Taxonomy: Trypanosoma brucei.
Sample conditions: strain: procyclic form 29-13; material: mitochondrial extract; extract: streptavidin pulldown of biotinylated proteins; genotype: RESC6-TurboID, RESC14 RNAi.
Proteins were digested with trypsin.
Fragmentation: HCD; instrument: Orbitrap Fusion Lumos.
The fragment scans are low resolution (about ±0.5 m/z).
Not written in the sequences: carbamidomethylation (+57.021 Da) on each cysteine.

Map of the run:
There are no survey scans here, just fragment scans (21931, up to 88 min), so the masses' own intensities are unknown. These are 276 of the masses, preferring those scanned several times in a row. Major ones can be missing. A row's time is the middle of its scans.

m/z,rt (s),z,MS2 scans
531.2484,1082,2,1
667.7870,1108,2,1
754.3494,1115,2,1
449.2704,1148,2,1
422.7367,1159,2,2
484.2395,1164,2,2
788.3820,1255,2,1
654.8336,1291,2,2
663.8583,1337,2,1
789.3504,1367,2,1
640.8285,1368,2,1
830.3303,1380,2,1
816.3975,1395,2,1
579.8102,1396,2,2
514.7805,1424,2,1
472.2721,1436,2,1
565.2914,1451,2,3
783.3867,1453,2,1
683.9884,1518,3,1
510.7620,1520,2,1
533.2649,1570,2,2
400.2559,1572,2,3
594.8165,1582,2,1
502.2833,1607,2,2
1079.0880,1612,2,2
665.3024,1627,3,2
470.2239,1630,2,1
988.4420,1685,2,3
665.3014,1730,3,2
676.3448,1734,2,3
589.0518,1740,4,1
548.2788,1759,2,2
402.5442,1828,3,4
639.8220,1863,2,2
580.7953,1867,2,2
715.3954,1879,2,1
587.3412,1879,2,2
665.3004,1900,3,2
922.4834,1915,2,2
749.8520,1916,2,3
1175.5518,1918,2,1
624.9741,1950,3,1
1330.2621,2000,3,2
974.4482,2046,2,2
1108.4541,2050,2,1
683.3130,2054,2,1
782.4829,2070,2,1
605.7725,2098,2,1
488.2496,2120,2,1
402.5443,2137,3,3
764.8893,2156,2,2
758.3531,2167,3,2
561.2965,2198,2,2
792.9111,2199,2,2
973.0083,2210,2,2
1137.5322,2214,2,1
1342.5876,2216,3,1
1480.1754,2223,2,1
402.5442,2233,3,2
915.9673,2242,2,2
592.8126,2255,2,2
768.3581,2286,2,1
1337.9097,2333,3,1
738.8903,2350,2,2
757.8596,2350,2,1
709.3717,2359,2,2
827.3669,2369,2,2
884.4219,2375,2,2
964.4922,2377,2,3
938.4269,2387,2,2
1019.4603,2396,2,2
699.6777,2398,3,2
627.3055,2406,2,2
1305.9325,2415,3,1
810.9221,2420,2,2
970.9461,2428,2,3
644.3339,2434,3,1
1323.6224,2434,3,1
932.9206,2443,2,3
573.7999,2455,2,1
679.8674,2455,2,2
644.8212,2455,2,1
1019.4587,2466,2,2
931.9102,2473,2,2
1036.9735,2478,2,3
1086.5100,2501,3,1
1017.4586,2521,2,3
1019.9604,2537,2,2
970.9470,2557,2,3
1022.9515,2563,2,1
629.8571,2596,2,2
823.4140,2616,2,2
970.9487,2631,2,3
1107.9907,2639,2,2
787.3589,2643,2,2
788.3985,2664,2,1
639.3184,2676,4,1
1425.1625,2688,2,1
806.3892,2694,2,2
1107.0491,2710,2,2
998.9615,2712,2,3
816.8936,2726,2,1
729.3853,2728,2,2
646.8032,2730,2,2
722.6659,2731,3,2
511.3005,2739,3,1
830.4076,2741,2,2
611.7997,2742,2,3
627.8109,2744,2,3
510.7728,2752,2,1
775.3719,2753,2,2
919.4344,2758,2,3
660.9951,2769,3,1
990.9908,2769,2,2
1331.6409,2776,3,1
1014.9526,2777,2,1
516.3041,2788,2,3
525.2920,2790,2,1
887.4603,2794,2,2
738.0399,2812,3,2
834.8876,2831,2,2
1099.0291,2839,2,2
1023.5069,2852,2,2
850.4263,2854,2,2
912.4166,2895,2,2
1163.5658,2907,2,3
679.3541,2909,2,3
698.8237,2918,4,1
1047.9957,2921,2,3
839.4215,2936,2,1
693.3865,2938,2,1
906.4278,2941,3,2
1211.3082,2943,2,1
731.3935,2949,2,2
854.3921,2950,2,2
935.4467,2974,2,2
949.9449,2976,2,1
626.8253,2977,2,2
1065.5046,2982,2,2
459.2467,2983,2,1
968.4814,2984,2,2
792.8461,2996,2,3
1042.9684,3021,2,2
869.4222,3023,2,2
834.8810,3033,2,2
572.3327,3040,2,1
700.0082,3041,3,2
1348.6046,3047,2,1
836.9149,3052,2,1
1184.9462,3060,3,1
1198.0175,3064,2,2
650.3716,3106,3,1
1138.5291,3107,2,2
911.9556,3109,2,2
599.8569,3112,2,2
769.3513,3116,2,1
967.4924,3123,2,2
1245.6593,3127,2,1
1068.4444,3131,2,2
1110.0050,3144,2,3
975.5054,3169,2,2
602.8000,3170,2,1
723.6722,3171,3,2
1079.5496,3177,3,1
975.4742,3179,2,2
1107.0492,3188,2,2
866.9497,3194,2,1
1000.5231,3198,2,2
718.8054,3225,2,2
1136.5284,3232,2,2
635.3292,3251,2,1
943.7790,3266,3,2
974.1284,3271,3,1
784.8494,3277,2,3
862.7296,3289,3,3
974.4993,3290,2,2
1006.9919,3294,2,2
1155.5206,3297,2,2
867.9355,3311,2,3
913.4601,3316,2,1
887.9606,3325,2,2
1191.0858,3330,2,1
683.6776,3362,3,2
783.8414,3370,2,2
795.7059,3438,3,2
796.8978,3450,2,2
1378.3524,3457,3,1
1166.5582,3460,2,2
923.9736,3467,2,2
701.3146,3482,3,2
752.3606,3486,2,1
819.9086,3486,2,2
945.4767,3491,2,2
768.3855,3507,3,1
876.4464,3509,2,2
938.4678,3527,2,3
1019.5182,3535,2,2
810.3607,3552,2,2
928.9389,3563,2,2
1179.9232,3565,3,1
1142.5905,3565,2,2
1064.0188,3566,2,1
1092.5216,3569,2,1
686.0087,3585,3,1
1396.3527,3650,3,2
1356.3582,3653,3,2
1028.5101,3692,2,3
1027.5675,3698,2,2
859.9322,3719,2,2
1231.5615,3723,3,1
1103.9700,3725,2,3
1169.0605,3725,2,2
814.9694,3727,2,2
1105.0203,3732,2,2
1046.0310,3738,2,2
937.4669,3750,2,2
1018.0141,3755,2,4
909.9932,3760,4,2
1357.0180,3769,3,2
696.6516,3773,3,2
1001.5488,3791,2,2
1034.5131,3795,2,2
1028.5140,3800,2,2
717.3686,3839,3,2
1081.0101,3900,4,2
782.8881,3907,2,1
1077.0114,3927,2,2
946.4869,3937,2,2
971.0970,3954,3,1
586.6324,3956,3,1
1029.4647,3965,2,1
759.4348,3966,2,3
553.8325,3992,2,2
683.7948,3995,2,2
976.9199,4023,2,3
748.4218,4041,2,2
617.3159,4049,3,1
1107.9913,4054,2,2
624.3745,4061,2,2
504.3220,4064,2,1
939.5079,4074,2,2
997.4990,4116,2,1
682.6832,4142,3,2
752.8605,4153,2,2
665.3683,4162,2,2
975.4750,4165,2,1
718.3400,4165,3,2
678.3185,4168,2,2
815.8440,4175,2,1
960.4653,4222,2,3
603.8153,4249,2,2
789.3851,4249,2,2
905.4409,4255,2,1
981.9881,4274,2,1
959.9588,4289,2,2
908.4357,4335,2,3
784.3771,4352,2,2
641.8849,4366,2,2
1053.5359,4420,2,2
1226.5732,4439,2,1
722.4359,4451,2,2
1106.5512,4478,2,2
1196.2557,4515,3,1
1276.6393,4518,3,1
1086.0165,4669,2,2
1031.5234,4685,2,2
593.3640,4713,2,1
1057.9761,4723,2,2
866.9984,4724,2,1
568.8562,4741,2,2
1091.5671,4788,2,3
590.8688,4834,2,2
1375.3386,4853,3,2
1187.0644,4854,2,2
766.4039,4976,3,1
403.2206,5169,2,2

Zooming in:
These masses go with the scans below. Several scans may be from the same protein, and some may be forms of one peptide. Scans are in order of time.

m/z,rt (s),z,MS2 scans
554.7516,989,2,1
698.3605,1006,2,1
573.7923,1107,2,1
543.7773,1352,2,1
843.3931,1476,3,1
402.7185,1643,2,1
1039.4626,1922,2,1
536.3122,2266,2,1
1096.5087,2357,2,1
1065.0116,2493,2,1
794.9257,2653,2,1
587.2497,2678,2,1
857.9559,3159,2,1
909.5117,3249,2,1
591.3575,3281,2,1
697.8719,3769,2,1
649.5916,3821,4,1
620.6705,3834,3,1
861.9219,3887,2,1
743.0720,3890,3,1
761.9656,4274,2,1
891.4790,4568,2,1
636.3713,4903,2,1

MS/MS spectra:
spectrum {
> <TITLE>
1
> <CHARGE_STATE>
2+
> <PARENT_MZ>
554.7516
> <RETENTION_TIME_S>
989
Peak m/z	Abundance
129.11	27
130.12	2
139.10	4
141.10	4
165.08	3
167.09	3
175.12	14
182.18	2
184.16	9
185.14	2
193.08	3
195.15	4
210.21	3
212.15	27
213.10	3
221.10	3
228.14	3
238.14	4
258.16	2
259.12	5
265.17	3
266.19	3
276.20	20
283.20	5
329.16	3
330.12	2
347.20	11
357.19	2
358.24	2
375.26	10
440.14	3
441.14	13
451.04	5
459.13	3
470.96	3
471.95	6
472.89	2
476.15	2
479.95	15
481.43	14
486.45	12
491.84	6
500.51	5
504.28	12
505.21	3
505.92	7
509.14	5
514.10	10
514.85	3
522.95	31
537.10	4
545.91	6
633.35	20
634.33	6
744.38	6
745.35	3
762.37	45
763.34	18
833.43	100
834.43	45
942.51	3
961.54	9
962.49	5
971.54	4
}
Assigned peaks:
833.43 → y(7)+
834.43 → y(7)+ M+1
762.37 → y(6)+
633.35 → y(5)+
276.20 → b(2)+
763.34 → y(6)+ M+1
175.12 → y(1)+
481.43 → y(8)++
504.28 → y(4)+
347.20 → b(3)+
375.26 → y(3)+
961.54 → y(8)+
744.38 → y(6)-H2O+
634.33 → y(5)+ M+1
962.49 → y(8)+ M+1
259.12 → b(2)-NH3+
505.21 → y(4)+ M+1
329.16 → b(3)-H2O+
258.16 → b(2)-H2O+
357.19 → y(3)-H2O+
Interpretation: M(ox)KAEEEAER (prob. 0.99)
From: DUF7759 domain-containing protein (Tb04.3M17.610, Q584J4)

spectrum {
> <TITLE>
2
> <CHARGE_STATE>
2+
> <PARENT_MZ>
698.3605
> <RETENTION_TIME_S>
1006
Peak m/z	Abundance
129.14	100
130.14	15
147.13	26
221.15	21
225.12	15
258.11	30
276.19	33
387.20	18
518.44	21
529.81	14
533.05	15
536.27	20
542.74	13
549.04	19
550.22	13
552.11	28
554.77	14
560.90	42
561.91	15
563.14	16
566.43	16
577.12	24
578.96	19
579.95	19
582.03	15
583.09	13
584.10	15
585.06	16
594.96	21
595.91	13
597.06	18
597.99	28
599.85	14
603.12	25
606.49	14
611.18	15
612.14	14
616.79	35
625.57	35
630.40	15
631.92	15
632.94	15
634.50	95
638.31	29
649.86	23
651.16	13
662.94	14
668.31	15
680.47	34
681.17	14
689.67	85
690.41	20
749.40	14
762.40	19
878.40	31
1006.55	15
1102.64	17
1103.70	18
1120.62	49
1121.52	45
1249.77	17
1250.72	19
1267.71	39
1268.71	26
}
Assigned peaks: no ion series assigned
Interpretation: unassigned

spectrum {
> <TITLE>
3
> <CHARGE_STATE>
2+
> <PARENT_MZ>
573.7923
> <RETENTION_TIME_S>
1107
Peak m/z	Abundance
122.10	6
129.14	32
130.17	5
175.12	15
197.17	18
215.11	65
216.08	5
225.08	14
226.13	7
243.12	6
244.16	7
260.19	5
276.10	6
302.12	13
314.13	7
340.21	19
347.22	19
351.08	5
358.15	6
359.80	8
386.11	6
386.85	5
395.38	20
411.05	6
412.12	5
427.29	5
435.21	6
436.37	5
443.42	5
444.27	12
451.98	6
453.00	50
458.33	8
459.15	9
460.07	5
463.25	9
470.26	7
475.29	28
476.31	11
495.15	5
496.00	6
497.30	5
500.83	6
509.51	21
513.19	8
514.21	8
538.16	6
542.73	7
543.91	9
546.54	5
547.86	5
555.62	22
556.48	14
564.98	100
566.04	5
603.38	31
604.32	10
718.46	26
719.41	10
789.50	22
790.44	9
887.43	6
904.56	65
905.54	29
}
Assigned peaks:
564.98 → prec-H2O++
215.11 → a(2)+
904.56 → y(8)+
453.00 → y(8)++
603.38 → y(5)+
905.54 → y(8)+ M+1
475.29 → y(4)+
718.46 → y(6)+
789.50 → y(7)+
509.51 → y(9)++
395.38 → y(7)++
340.21 → b(3)-H2O+
347.22 → y(3)+
175.12 → y(1)+
225.08 → b(2)-H2O+
302.12 → y(5)++
476.31 → y(4)+ M+1
719.41 → y(6)+ M+1
604.32 → y(5)+ M+1
790.44 → y(7)+ M+1
359.80 → y(6)++
458.33 → y(4)-NH3+
276.10 → y(2)+
243.12 → b(2)+
358.15 → b(3)+
887.43 → y(8)-NH3+
Interpretation: EIDADKQATR (prob. 0.99)
From: ATP-dependent Clp protease subunit, heat shock protein 78 (HSP78), putative (10C8.315, Q587G1)

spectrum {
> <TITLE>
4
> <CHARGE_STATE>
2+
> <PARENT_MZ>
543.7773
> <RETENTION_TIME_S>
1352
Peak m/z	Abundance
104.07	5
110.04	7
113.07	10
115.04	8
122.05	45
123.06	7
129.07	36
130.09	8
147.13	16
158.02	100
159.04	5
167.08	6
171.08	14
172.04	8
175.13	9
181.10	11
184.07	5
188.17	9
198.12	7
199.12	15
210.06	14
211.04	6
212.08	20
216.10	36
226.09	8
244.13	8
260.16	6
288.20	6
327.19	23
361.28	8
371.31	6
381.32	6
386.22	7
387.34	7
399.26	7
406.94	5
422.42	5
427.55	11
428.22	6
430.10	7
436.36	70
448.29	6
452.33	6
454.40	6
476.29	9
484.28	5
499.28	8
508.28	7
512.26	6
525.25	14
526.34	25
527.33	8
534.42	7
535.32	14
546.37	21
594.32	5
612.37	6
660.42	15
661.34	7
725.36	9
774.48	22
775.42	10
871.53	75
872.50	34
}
Assigned peaks:
871.53 → y(8)+
436.36 → y(8)++
129.07 → y(1)-H2O+
216.10 → b(2)+
872.50 → y(8)+ M+1
774.48 → y(7)+
147.13 → y(1)+
660.42 → y(6)+
199.12 → b(2)-NH3+
525.25 → b(5)-NH3+
775.42 → y(7)+ M+1
188.17 → a(2)+
361.28 → y(3)+
399.26 → a(4)+
198.12 → b(2)-H2O+
661.34 → y(6)+ M+1
260.16 → y(2)+
448.29 → y(4)+
Interpretation: TNPNDPSTLK (prob. 0.99)
From: Uncharacterized protein (Tb07.26A24.90, Q57XA7)

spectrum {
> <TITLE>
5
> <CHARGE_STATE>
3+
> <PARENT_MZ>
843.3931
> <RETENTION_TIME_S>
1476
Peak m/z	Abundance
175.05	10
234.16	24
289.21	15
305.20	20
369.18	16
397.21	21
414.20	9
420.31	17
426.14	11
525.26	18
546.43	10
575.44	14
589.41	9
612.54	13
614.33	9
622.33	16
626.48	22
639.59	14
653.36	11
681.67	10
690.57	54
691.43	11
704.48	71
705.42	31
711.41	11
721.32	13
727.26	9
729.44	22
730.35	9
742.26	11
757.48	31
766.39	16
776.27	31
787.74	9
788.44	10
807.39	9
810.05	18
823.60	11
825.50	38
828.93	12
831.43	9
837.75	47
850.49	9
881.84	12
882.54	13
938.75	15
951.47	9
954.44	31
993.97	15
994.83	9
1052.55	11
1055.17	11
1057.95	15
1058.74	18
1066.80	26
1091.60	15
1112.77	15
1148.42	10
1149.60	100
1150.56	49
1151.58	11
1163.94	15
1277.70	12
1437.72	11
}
Assigned peaks:
1149.60 → y(11)+
690.57 → b(12)++
1150.56 → y(11)+ M+1
837.75 → prec-H2O+++
954.44 → b(9)+
757.48 → y(20)+++
776.27 → y(21)+++
1066.80 → y(19)++
234.16 → y(2)+
626.48 → b(11)++
397.21 → b(4)+
305.20 → y(3)+
525.26 → b(5)+
810.05 → y(22)+++
420.31 → y(4)+
622.33 → y(6)+
369.18 → a(4)+
766.39 → b(7)+
938.75 → y(17)++
1163.94 → y(21)++
1091.60 → b(10)+
1112.77 → b(20)++
639.59 → y(12)++
575.44 → y(11)++
721.32 → y(7)+
881.84 → y(16)++
1277.70 → y(12)+
1437.72 → y(13)+
1052.55 → y(10)+
653.36 → b(6)+
742.26 → b(20)+++
1055.17 → b(19)++
546.43 → b(10)++
175.05 → a(2)+
850.49 → y(8)+
787.74 → y(14)++
951.47 → y(9)+
Interpretation: TTGHQQLGMHCKPTTEVSDDASK (prob. 0.99)
From: DUF7759 domain-containing protein (Tb04.3M17.610, Q584J4)

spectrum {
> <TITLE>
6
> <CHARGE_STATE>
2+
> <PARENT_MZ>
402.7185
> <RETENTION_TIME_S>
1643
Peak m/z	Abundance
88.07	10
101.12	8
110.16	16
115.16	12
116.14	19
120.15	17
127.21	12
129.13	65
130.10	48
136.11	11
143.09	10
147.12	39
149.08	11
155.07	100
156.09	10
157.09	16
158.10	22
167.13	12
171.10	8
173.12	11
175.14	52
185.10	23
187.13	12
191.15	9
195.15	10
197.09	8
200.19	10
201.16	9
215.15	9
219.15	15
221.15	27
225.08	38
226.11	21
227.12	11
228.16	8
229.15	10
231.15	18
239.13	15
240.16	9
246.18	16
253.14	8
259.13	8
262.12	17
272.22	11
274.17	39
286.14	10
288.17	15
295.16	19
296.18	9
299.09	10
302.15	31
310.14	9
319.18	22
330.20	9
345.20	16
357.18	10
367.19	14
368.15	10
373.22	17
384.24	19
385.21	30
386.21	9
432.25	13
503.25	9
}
Assigned peaks:
175.14 → y(1)+
274.17 → y(5)++
319.18 → y(3)+
262.12 → y(2)+
373.22 → b(3)+
345.20 → a(3)+
432.25 → y(4)+
Interpretation: EKDLGSR (prob. 0.60)
From: RRM domain-containing protein (Tb03.27F10.290, Q57WY6), if the peptide is right

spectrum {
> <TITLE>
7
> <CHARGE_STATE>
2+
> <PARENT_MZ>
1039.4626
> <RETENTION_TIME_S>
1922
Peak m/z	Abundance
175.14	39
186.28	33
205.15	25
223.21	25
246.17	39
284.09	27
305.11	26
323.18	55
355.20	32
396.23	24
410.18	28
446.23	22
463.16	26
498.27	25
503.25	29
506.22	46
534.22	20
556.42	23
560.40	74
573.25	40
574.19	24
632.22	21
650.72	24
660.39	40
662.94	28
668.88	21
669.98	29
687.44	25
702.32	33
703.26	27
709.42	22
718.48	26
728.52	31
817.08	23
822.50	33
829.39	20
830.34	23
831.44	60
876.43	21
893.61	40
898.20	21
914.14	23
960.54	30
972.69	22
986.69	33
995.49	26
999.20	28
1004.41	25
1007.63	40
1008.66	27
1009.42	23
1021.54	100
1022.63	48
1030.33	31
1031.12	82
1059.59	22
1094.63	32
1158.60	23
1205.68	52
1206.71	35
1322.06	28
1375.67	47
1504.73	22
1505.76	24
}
Assigned peaks:
831.44 → y(8)+
1375.67 → y(13)+
573.25 → y(6)+
175.14 → y(1)+
702.32 → y(7)+
1030.33 → prec-H2O++
960.54 → y(9)+
498.27 → y(5)-H2O+
1505.76 → b(13)+
1158.60 → y(11)+
1504.73 → y(14)+
1059.59 → y(10)+
Interpretation: KNSDEEGCVVEEEGLGGNR (prob. 0.99)
From: DUF7759 domain-containing protein (Tb04.3M17.610, Q584J4)

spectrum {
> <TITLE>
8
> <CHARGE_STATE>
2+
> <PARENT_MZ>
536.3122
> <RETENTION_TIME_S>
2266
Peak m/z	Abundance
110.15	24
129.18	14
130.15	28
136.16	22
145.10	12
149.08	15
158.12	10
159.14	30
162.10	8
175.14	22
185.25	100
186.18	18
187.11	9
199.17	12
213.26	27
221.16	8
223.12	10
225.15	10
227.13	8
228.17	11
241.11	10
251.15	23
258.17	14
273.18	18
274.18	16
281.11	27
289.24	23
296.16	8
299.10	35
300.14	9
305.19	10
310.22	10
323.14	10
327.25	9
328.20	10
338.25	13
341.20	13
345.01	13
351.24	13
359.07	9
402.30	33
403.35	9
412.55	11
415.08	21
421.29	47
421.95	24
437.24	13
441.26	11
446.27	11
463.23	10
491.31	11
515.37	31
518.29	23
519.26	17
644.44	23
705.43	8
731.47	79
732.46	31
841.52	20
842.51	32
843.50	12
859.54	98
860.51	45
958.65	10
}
Assigned peaks:
185.25 → a(2)+
859.54 → y(7)+
731.47 → y(6)+
421.29 → y(7)-H2O++
860.51 → y(7)+ M+1
402.30 → y(3)+
842.51 → y(7)-NH3+
732.46 → y(6)+ M+1
515.37 → y(4)+
213.26 → b(2)+
644.44 → y(5)+
289.24 → y(2)+
175.14 → y(1)+
841.52 → y(7)-H2O+
341.20 → b(3)+
843.50 → y(7)-NH3+ M+1
958.65 → y(8)+
158.12 → y(1)-NH3+
403.35 → y(3)+ M+1
Interpretation: LVQSELLNR (prob. 0.99)
From: ATP-dependent Clp protease subunit, heat shock protein 78 (HSP78), putative (10C8.315, Q587G1)

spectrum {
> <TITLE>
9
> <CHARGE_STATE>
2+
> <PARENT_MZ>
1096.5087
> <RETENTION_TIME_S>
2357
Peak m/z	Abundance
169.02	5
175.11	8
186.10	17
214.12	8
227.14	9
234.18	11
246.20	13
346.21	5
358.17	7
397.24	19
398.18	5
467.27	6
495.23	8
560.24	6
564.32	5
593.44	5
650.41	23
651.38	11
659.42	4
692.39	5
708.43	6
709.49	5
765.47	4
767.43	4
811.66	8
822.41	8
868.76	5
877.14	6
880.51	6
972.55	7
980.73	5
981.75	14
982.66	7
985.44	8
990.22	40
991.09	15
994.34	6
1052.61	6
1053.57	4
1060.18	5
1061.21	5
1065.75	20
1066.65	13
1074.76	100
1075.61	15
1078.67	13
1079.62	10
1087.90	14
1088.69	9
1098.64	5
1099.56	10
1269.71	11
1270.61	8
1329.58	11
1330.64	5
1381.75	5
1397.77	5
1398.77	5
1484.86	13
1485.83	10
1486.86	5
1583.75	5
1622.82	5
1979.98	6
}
Assigned peaks:
990.22 → y(18)++
650.41 → y(6)+
397.24 → y(3)+
186.10 → a(2)+
1484.86 → y(14)+
651.38 → y(6)+ M+1
234.18 → y(2)+
1269.71 → y(12)+
1099.56 → y(10)+
1485.83 → y(14)+ M+1
811.66 → y(15)++
1270.61 → y(12)+ M+1
214.12 → b(2)+
985.44 → y(9)+
822.41 → y(8)+
877.14 → y(16)++
708.43 → b(6)+
398.18 → y(3)+ M+1
1397.77 → y(13)+
593.44 → y(5)+
1398.77 → y(13)+ M+1
765.47 → y(7)+
767.43 → a(7)+
Interpretation: NVPEMHSQGLNYGDGPVYSK (prob. 0.99)
From: DUF7759 domain-containing protein (Tb04.3M17.610, Q584J4)

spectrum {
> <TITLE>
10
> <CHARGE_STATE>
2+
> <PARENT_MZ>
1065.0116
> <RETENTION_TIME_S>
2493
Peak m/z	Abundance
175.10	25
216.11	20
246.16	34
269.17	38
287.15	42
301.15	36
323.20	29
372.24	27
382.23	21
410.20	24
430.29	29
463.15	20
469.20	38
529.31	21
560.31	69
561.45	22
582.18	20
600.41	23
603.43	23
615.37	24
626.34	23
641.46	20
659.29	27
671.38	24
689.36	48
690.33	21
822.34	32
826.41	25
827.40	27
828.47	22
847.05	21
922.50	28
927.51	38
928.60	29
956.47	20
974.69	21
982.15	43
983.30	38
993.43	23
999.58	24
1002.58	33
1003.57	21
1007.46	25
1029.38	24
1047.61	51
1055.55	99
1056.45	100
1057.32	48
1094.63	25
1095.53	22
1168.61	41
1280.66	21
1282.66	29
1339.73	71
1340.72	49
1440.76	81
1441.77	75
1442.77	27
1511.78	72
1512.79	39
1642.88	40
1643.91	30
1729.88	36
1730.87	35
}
Assigned peaks:
1055.55 → y(10)+
1440.76 → y(14)+
1441.77 → y(14)+ M+1
1511.78 → y(15)+
1339.73 → y(13)+
1340.72 → y(13)+ M+1
689.36 → y(6)+ or b(8)+
287.15 → b(4)+
1168.61 → y(11)+
1642.88 → y(16)+
1512.79 → y(15)+ M+1
927.51 → y(8)+
469.20 → b(6)-H2O+
269.17 → b(4)-H2O+
301.15 → y(3)+
1729.88 → y(17)+
1730.87 → y(17)+ M+1
822.34 → y(16)++
1643.91 → y(16)+ M+1
430.29 → y(4)+
1282.66 → y(12)+
372.24 → a(5)+
826.41 → y(7)+
671.38 → b(8)-H2O+ or y(6)-H2O+
600.41 → b(7)-H2O+
382.23 → b(5)-H2O+
529.31 → y(5)+
216.11 → b(3)+
Interpretation: GGTALSMATGNIGATHCVEGPK (prob. 0.99)
From: DUF7759 domain-containing protein (Tb04.3M17.610, Q584J4)

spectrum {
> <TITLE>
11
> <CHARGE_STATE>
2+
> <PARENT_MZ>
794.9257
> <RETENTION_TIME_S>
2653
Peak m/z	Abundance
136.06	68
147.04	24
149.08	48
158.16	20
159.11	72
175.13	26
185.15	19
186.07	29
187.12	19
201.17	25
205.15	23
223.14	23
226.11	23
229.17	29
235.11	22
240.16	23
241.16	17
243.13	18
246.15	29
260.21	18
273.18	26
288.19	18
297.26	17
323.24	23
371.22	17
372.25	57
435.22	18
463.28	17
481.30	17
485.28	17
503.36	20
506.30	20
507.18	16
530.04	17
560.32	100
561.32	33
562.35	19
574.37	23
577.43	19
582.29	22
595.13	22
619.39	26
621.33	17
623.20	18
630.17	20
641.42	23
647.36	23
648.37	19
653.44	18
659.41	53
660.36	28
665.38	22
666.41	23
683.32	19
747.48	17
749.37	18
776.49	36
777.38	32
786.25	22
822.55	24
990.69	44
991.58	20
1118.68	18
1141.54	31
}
Assigned peaks:
372.25 → y(3)+
990.69 → y(8)+
229.17 → b(2)+
201.17 → a(2)+
147.04 → y(1)+
582.29 → b(5)-NH3+
786.25 → prec-H2O++
991.58 → y(8)+ M+1
1118.68 → y(9)+
485.28 → y(4)+
Interpretation: EVLEKPTCFLPQK (prob. 0.50)
From: Flavin-containing monooxygenase (Tb05.30H13.700, Q57VB0), if the peptide is right

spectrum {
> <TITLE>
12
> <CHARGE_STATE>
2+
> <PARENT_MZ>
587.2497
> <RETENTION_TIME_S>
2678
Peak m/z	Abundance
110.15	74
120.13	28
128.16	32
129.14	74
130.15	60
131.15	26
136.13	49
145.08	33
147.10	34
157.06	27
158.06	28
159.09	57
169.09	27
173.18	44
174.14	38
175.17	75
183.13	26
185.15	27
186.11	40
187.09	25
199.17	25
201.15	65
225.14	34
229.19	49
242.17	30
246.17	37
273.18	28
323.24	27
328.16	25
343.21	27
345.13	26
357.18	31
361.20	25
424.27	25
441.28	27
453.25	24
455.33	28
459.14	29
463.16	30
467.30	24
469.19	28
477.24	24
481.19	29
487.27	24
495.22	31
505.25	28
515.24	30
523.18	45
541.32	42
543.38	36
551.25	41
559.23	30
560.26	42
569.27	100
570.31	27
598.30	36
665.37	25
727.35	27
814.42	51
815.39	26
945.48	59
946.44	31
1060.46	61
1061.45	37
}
Assigned peaks:
175.17 → y(1)+
201.15 → a(2)+
1060.46 → y(8)+
945.48 → y(7)+
814.42 → y(6)+
229.19 → b(2)+
136.13 → immonium Y
1061.45 → y(8)+ M+1
598.30 → y(4)+
946.44 → y(7)+ M+1
158.06 → y(1)-NH3+
727.35 → y(5)+
343.21 → b(3)-NH3+
815.39 → y(6)+ M+1
Interpretation: IDMSEYMER (prob. 0.95)
From: ATP-dependent Clp protease subunit, heat shock protein 78 (HSP78), putative (10C8.315, Q587G1)

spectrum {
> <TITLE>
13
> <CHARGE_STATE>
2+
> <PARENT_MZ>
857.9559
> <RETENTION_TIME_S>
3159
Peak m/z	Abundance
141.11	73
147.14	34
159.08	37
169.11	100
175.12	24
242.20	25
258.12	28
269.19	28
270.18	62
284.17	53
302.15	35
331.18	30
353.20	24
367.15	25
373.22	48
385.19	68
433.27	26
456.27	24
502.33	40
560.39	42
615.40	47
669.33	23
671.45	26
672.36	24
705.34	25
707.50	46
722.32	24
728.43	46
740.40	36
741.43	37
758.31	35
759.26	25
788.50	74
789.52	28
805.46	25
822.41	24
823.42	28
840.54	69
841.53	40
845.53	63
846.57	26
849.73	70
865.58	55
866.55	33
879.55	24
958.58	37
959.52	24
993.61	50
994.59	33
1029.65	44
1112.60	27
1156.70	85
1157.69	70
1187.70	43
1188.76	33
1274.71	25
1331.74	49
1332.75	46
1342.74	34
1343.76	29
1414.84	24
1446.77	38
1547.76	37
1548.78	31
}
Assigned peaks:
1156.70 → y(9)+
1157.69 → y(9)+ M+1
865.58 → y(7)+
284.17 → b(3)-H2O+
993.61 → y(8)+
373.22 → b(4)+
615.40 → y(5)+
728.43 → y(6)+
707.50 → y(11)++
502.33 → y(4)+
159.08 → immonium W
302.15 → b(3)+
1342.74 → y(10)+
866.55 → y(7)+ M+1
994.59 → y(8)+ M+1
1343.76 → y(10)+ M+1
433.27 → y(7)++
805.46 → y(13)-H2O++
705.34 → b(6)-NH3+
722.32 → b(6)+
822.41 → a(7)+
175.12 → y(1)+
Interpretation: STIAWYQHLLAQQR (prob. 0.99)
From: Uncharacterized protein (Tb07.27M11.920, Q57WP3)

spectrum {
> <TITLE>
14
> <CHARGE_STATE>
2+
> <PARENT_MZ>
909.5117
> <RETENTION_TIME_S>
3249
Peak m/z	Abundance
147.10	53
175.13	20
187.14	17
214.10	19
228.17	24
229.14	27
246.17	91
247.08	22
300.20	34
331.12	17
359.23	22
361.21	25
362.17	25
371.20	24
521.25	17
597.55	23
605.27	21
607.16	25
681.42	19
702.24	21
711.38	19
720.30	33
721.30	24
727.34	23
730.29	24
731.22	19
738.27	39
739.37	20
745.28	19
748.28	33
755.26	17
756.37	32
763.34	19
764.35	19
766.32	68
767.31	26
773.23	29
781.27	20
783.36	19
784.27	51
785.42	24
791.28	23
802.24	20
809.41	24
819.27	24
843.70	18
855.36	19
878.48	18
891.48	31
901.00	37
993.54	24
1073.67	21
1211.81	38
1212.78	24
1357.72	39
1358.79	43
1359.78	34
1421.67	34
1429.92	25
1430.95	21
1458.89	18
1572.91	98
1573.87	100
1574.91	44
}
Assigned peaks:
1573.87 → b(15)+ M+1
1572.91 → b(15)+
246.17 → y(2)+
147.10 → y(1)+
1358.79 → b(13)+
1211.81 → b(12)+
901.00 → prec-H2O++
1359.78 → b(13)+ M+1
229.14 → y(2)-NH3+
361.21 → y(3)+
730.29 → b(7)+
809.41 → b(8)-H2O+
228.17 → y(2)-H2O+
371.20 → b(4)-NH3+
1212.78 → b(12)+ M+1
214.10 → b(2)+
878.48 → y(8)+
Interpretation: VNSSVSRPILSAFVDVK (prob. 0.99)
From: DUF7759 domain-containing protein (Tb04.3M17.610, Q584J4)

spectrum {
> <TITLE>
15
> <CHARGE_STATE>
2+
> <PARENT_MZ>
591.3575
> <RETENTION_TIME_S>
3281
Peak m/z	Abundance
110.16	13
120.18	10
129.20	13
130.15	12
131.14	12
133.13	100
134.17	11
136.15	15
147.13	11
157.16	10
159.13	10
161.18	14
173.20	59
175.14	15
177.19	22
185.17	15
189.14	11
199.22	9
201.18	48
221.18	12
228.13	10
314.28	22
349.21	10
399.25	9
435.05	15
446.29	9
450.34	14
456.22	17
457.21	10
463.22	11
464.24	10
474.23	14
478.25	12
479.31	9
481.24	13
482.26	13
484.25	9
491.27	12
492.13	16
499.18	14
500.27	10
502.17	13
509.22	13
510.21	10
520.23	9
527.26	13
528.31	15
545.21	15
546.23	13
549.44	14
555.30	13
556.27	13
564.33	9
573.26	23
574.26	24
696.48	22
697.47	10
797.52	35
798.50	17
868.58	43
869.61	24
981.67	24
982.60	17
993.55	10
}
Assigned peaks:
173.20 → a(2)+
201.18 → b(2)+
868.58 → y(7)+
797.52 → y(6)+
981.67 → y(8)+
869.61 → y(7)+ M+1
314.28 → b(3)+
696.48 → y(5)+
798.50 → y(6)+ M+1
982.60 → y(8)+ M+1
435.05 → y(7)++
549.44 → y(4)+
450.34 → y(3)+
129.20 → y(1)-H2O+
147.13 → y(1)+
697.47 → y(5)+ M+1
120.18 → immonium F
Interpretation: SLLATFVFRK (prob. 0.99)
From: DUF7759 domain-containing protein (Tb04.3M17.610, Q584J4)

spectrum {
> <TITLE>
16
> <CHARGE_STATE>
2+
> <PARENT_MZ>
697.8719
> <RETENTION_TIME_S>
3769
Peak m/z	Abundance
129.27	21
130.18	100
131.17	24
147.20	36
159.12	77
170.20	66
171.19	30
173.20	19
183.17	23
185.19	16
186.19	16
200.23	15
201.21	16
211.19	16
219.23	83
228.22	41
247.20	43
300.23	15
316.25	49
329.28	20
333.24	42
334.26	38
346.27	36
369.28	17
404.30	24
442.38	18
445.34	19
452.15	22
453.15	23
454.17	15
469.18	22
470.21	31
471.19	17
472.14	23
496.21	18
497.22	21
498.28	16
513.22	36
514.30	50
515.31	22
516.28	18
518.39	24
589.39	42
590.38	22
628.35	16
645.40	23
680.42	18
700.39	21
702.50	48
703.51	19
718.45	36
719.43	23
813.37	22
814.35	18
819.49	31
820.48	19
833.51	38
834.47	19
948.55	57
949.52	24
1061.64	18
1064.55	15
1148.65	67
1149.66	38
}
Assigned peaks:
130.18 → y(1)-NH3+
219.23 → a(2)+
1148.65 → y(12)+
948.55 → y(10)+
316.25 → b(3)-H2O+
702.50 → y(8)+
247.20 → b(2)+
833.51 → y(9)+
1149.66 → y(12)+ M+1
147.20 → y(1)+
346.27 → y(4)+
949.52 → y(10)+ M+1
645.40 → y(7)+
329.28 → y(4)-NH3+
445.34 → y(5)+
834.47 → y(9)+ M+1
703.51 → y(8)+ M+1
1061.64 → y(11)+
201.21 → y(2)-NH3+
200.23 → y(2)-H2O+
Interpretation: VFSLDMGSLVAGAK (prob. 0.99)
From: ATP-dependent Clp protease subunit, heat shock protein 78 (HSP78), putative (10C8.315, Q587G1)

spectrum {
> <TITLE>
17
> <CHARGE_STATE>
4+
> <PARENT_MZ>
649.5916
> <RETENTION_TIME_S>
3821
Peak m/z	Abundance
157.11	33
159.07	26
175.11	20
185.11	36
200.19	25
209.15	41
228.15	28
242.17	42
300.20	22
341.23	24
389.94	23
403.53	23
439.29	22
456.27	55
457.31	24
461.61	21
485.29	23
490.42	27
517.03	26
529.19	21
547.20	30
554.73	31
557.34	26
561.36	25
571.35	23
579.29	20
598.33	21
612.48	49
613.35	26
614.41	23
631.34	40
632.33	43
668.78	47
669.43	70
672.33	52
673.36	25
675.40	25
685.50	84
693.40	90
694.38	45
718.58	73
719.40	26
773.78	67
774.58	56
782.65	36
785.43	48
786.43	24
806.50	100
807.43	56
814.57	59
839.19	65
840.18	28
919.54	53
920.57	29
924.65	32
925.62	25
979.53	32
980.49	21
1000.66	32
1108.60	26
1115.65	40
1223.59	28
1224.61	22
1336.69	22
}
Assigned peaks:
806.50 → b(8)+
693.40 → b(7)+
718.58 → y(13)++
839.19 → y(15)++
807.43 → b(8)+ M+1
456.27 → y(4)+
919.54 → b(9)+
672.33 → y(6)+
612.48 → y(11)++
785.43 → y(7)+
668.78 → y(12)++
694.38 → b(7)+ M+1
209.15 → b(2)+
782.65 → y(14)++
185.11 → y(3)++
157.11 → y(1)-H2O+
979.53 → y(9)+
920.57 → b(9)+ M+1
1223.59 → y(11)+
490.42 → y(9)++
1108.60 → y(10)+
517.03 → b(10)++
561.36 → b(6)-H2O+
675.40 → b(7)-H2O+
673.36 → y(6)+ M+1
786.43 → y(7)+ M+1
571.35 → y(5)+
1224.61 → y(11)+ M+1
1336.69 → y(12)+
439.29 → y(4)-NH3+
980.49 → y(9)+ M+1
579.29 → b(6)+
175.11 → y(1)+
Interpretation: AHPSVSNILLQVLDEGHLTDSHGR (prob. 0.99)
From: ATP-dependent Clp protease subunit, heat shock protein 78 (HSP78), putative (10C8.315, Q587G1)

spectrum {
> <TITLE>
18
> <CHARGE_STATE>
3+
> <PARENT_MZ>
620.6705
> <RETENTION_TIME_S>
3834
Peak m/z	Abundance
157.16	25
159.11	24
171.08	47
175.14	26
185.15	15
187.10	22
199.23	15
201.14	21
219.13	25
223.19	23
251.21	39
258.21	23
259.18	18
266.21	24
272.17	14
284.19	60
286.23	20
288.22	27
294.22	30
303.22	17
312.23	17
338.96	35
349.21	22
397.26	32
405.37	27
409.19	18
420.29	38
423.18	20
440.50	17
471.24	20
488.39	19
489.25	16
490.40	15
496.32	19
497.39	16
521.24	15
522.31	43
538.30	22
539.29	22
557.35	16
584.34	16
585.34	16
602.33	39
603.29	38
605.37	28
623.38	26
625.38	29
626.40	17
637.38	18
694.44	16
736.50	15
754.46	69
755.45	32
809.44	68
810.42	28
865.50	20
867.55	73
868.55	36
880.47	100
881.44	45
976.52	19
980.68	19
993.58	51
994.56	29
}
Assigned peaks:
880.47 → b(9)+
867.55 → y(7)+
754.46 → y(6)+
809.44 → b(8)+
284.19 → y(2)+
993.58 → b(10)+
881.44 → b(9)+ M+1
522.31 → b(5)+
251.21 → b(2)+
868.55 → y(7)+ M+1
397.26 → y(3)+
755.45 → y(6)+ M+1
625.38 → y(5)+
994.56 → b(10)+ M+1
605.37 → b(6)-H2O+
810.42 → b(8)+ M+1
405.37 → b(8)++
623.38 → b(6)+
266.21 → y(2)-H2O+
223.19 → a(2)+
423.18 → b(4)+
496.32 → y(4)+
488.39 → b(10)-H2O++
980.68 → y(8)+
312.23 → b(6)++
694.44 → b(7)+
199.23 → y(3)++
Interpretation: HLGDVTADALLEEVLHK (prob. 0.99)
From: Uncharacterized protein (Tb07.27M11.920, Q57WP3)

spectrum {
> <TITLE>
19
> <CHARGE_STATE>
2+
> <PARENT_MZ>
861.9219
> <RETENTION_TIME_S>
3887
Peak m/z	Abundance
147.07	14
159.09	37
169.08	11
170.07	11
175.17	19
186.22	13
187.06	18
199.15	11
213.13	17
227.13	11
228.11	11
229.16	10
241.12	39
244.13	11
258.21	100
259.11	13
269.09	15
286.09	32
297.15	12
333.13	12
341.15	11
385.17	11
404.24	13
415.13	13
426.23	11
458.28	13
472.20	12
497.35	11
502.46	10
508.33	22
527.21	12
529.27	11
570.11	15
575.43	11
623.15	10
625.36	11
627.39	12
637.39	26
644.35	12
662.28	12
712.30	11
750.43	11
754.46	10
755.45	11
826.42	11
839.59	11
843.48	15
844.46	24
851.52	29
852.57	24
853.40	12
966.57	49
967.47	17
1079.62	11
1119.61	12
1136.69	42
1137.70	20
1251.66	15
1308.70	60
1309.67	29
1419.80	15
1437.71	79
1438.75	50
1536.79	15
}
Assigned peaks:
258.21 → a(2)+
1437.71 → y(13)+
1308.70 → y(12)+
1438.75 → y(13)+ M+1
966.57 → y(8)+
1136.69 → y(10)+
286.09 → b(2)+
851.52 → y(7)+
1309.67 → y(12)+ M+1
637.39 → y(5)+
844.46 → a(8)+
508.33 → y(4)+
1137.70 → y(10)+ M+1
175.17 → y(1)+
967.47 → y(8)+ M+1
1536.79 → y(14)+
1251.66 → y(11)+
415.13 → b(3)+
472.20 → b(4)+
644.35 → b(6)+
1119.61 → y(10)-NH3+
426.23 → y(7)++
1079.62 → y(9)+
750.43 → y(6)+
Interpretation: WVEGDGIDTIEGYLR (prob. 0.99)
From: Glutathione S-transferase (Tb11.01.2360, Q383M0)

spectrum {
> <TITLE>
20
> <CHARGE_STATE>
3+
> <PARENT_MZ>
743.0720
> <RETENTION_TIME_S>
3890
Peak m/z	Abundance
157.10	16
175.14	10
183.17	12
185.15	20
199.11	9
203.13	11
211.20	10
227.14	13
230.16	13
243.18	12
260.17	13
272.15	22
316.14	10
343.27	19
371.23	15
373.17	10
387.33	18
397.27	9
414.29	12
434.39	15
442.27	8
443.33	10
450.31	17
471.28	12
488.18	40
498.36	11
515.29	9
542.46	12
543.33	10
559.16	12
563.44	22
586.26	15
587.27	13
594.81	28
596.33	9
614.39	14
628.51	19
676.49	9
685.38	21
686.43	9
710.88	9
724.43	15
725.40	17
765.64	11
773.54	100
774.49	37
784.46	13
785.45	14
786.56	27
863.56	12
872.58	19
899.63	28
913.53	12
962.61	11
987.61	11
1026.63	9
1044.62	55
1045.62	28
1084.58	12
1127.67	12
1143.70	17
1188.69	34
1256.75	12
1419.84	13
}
Assigned peaks:
773.54 → y(7)+
1044.62 → y(10)+
774.49 → y(7)+ M+1
1045.62 → y(10)+ M+1
563.44 → y(5)+
272.15 → b(3)+
685.38 → b(8)+
872.58 → y(8)+
343.27 → a(4)+ or b(8)++
387.33 → y(7)++
1143.70 → y(11)+
450.31 → y(4)+
157.10 → b(2)+
371.23 → b(4)+
614.39 → b(7)+
784.46 → b(9)+
1084.58 → b(12)+
987.61 → y(9)+
498.36 → b(11)-H2O++
175.14 → y(1)+
1026.63 → y(10)-H2O+
596.33 → b(7)-H2O+
515.29 → a(6)+
686.43 → b(8)+ M+1
676.49 → y(6)+
Interpretation: VGDVTAAAVTQAVGDVPLISTSR (prob. 0.99)
From: DUF7759 domain-containing protein (Tb04.3M17.610, Q584J4)

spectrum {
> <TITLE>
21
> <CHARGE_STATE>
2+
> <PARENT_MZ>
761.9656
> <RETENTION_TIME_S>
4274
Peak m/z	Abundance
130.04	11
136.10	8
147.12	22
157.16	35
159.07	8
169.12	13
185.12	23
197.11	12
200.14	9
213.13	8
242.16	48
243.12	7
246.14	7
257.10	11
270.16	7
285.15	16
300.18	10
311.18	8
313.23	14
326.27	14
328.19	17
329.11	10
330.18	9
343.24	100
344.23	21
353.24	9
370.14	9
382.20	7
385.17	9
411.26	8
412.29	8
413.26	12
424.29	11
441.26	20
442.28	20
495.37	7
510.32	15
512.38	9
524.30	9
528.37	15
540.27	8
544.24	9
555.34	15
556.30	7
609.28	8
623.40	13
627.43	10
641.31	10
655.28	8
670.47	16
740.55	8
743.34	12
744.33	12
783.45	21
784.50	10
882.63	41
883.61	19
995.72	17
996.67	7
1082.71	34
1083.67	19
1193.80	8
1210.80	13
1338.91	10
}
Assigned peaks:
343.24 → y(3)+
242.16 → b(3)+
882.63 → y(8)+
157.16 → a(2)+
1082.71 → y(10)+
185.12 → b(2)+
147.12 → y(1)+
783.45 → y(7)+
442.28 → y(4)+
441.26 → b(5)+
1083.67 → y(10)+ M+1
883.61 → y(8)+ M+1
995.72 → y(9)+
670.47 → y(6)+
285.15 → a(4)+
510.32 → b(6)-H2O+
528.37 → b(6)+
555.34 → y(5)+
313.23 → b(4)+
326.27 → y(3)-NH3+
623.40 → b(7)-H2O+
1210.80 → y(11)+
413.26 → a(5)+
130.04 → y(1)-NH3+
424.29 → y(4)-H2O+ or b(5)-NH3+
1338.91 → y(13)+
784.50 → y(7)+ M+1
641.31 → b(7)+
740.55 → b(8)+
996.67 → y(9)+ M+1
246.14 → y(2)+
Interpretation: ALGAQSIVLDLVPVK (prob. 0.99)
From: Uncharacterized protein (Tb07.27M11.920, Q57WP3)

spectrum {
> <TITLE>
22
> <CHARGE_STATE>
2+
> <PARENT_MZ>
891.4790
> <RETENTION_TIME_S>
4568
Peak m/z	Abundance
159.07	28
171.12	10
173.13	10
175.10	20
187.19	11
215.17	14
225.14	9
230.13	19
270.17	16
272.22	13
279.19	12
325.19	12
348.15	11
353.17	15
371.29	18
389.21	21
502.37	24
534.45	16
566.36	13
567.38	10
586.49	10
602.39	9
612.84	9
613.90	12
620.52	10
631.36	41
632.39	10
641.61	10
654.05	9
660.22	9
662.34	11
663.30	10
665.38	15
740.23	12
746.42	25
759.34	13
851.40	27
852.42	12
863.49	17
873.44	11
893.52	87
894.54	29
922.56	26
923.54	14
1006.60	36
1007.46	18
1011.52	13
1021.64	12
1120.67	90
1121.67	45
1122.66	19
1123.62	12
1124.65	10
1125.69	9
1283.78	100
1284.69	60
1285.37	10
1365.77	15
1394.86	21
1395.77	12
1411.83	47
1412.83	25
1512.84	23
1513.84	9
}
Assigned peaks:
1283.78 → y(10)+
1120.67 → y(9)+
893.52 → y(7)+
1284.69 → y(10)+ M+1
1411.83 → y(11)+
1121.67 → y(9)+ M+1
631.36 → y(5)+
1006.60 → y(8)+
894.54 → y(7)+ M+1
746.42 → y(6)+
1412.83 → y(11)+ M+1
502.37 → y(4)+
1512.84 → y(12)+
389.21 → y(3)+
175.10 → y(1)+
1007.46 → y(8)+ M+1
371.29 → b(4)+
270.17 → b(3)+
353.17 → b(4)-H2O+
1365.77 → a(12)+
759.34 → b(7)-NH3+
662.34 → b(6)+
632.39 → y(5)+ M+1
1513.84 → y(12)+ M+1
Interpretation: VGLTQYNIFDELTLR (prob. 0.99)
From: RNA-editing substrate-binding complex 6 protein domain-containing protein (Tb10.6k15.0310, Q389X9)

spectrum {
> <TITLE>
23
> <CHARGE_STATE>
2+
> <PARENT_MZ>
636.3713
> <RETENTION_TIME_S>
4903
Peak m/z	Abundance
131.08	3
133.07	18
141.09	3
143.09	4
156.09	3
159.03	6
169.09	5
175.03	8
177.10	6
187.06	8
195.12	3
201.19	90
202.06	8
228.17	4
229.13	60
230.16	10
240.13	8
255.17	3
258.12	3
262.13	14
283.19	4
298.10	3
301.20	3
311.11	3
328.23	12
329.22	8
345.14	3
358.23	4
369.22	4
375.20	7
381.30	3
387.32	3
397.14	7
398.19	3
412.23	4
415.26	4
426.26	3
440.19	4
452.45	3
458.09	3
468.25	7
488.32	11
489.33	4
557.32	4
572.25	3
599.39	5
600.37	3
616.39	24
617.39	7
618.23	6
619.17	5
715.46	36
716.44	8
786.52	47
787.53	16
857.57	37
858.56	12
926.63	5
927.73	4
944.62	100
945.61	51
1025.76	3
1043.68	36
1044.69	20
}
Assigned peaks:
944.62 → y(9)+
201.19 → a(2)+
229.13 → b(2)+
945.61 → y(9)+ M+1
786.52 → y(7)+
857.57 → y(8)+
1043.68 → y(10)+
715.46 → y(6)+
616.39 → y(5)+
1044.69 → y(10)+ M+1
787.53 → y(7)+ M+1
262.13 → y(2)+
858.56 → y(8)+ M+1
328.23 → b(3)+
488.32 → y(4)+
716.44 → y(6)+ M+1
175.03 → y(1)+
375.20 → y(3)+
617.39 → y(5)+ M+1
397.14 → b(4)-H2O+
468.25 → b(5)-H2O+
599.39 → y(5)-NH3+
926.63 → y(9)-H2O+
557.32 → b(6)+
415.26 → b(4)+
489.33 → y(4)+ M+1
387.32 → a(4)+
Interpretation: DIVSAAVQLLSR (prob. 0.99)
From: Flavin-containing monooxygenase (Tb05.30H13.700, Q57VB0)

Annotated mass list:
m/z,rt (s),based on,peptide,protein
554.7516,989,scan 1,M(ox)KAEEEAER,Tb04.3M17.610
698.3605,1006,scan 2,unknown,-
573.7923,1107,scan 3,EIDADKQATR,10C8.315
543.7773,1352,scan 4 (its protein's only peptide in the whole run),TNPNDPSTLK,Tb07.26A24.90 (rests on one peptide)
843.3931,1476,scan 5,TTGHQQLGMHCKPTTEVSDDASK,Tb04.3M17.610
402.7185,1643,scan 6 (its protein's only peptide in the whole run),EKDLGSR (uncertain),"Tb03.27F10.290, if the peptide is right (rests on one peptide)"
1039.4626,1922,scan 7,KNSDEEGCVVEEEGLGGNR,Tb04.3M17.610
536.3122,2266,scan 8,LVQSELLNR,10C8.315
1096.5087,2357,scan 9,NVPEMHSQGLNYGDGPVYSK,Tb04.3M17.610
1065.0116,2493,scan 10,GGTALSMATGNIGATHCVEGPK,Tb04.3M17.610
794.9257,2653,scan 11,EVLEKPTCFLPQK (uncertain),"Tb05.30H13.700, if the peptide is right"
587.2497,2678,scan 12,IDMSEYMER,10C8.315
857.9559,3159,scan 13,STIAWYQHLLAQQR,Tb07.27M11.920
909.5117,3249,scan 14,VNSSVSRPILSAFVDVK,Tb04.3M17.610
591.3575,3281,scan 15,SLLATFVFRK,Tb04.3M17.610
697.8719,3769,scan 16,VFSLDMGSLVAGAK,10C8.315
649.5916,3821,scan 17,AHPSVSNILLQVLDEGHLTDSHGR,10C8.315
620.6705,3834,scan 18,HLGDVTADALLEEVLHK,Tb07.27M11.920
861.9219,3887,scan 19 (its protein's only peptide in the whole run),WVEGDGIDTIEGYLR,Glutathione S-transferase (Q383M0) (rests on one peptide)
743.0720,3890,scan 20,VGDVTAAAVTQAVGDVPLISTSR,Tb04.3M17.610
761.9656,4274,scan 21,ALGAQSIVLDLVPVK,Tb07.27M11.920
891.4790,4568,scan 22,VGLTQYNIFDELTLR,RNA-editing substrate-binding complex 6 protein domain-containing protein (Q389X9)
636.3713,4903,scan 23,DIVSAAVQLLSR,Tb05.30H13.700

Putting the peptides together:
- Scans 1, 5, 7, 9, 10, 14, 15 and 20: 8 peptides of DUF7759 domain-containing protein (Tb04.3M17.610, Q584J4). These scans cover residues 122-144, 218-239, 310-329, 354-370, 995-1003, 1166-1184, 1231-1253 and 1369-1378 of its 1378 residues.
- Scans 3, 8, 12, 16 and 17: 5 peptides of ATP-dependent Clp protease subunit, heat shock protein 78 (HSP78), putative (10C8.315, Q587G1). These scans cover residues 172-185, 448-457, 568-576, 618-641 and 756-764 of its 812 residues.
- Scans 13, 18 and 21: 3 peptides of Uncharacterized protein (Tb07.27M11.920, Q57WP3). These scans cover residues 22-36, 167-183 and 951-964 of its 1399 residues.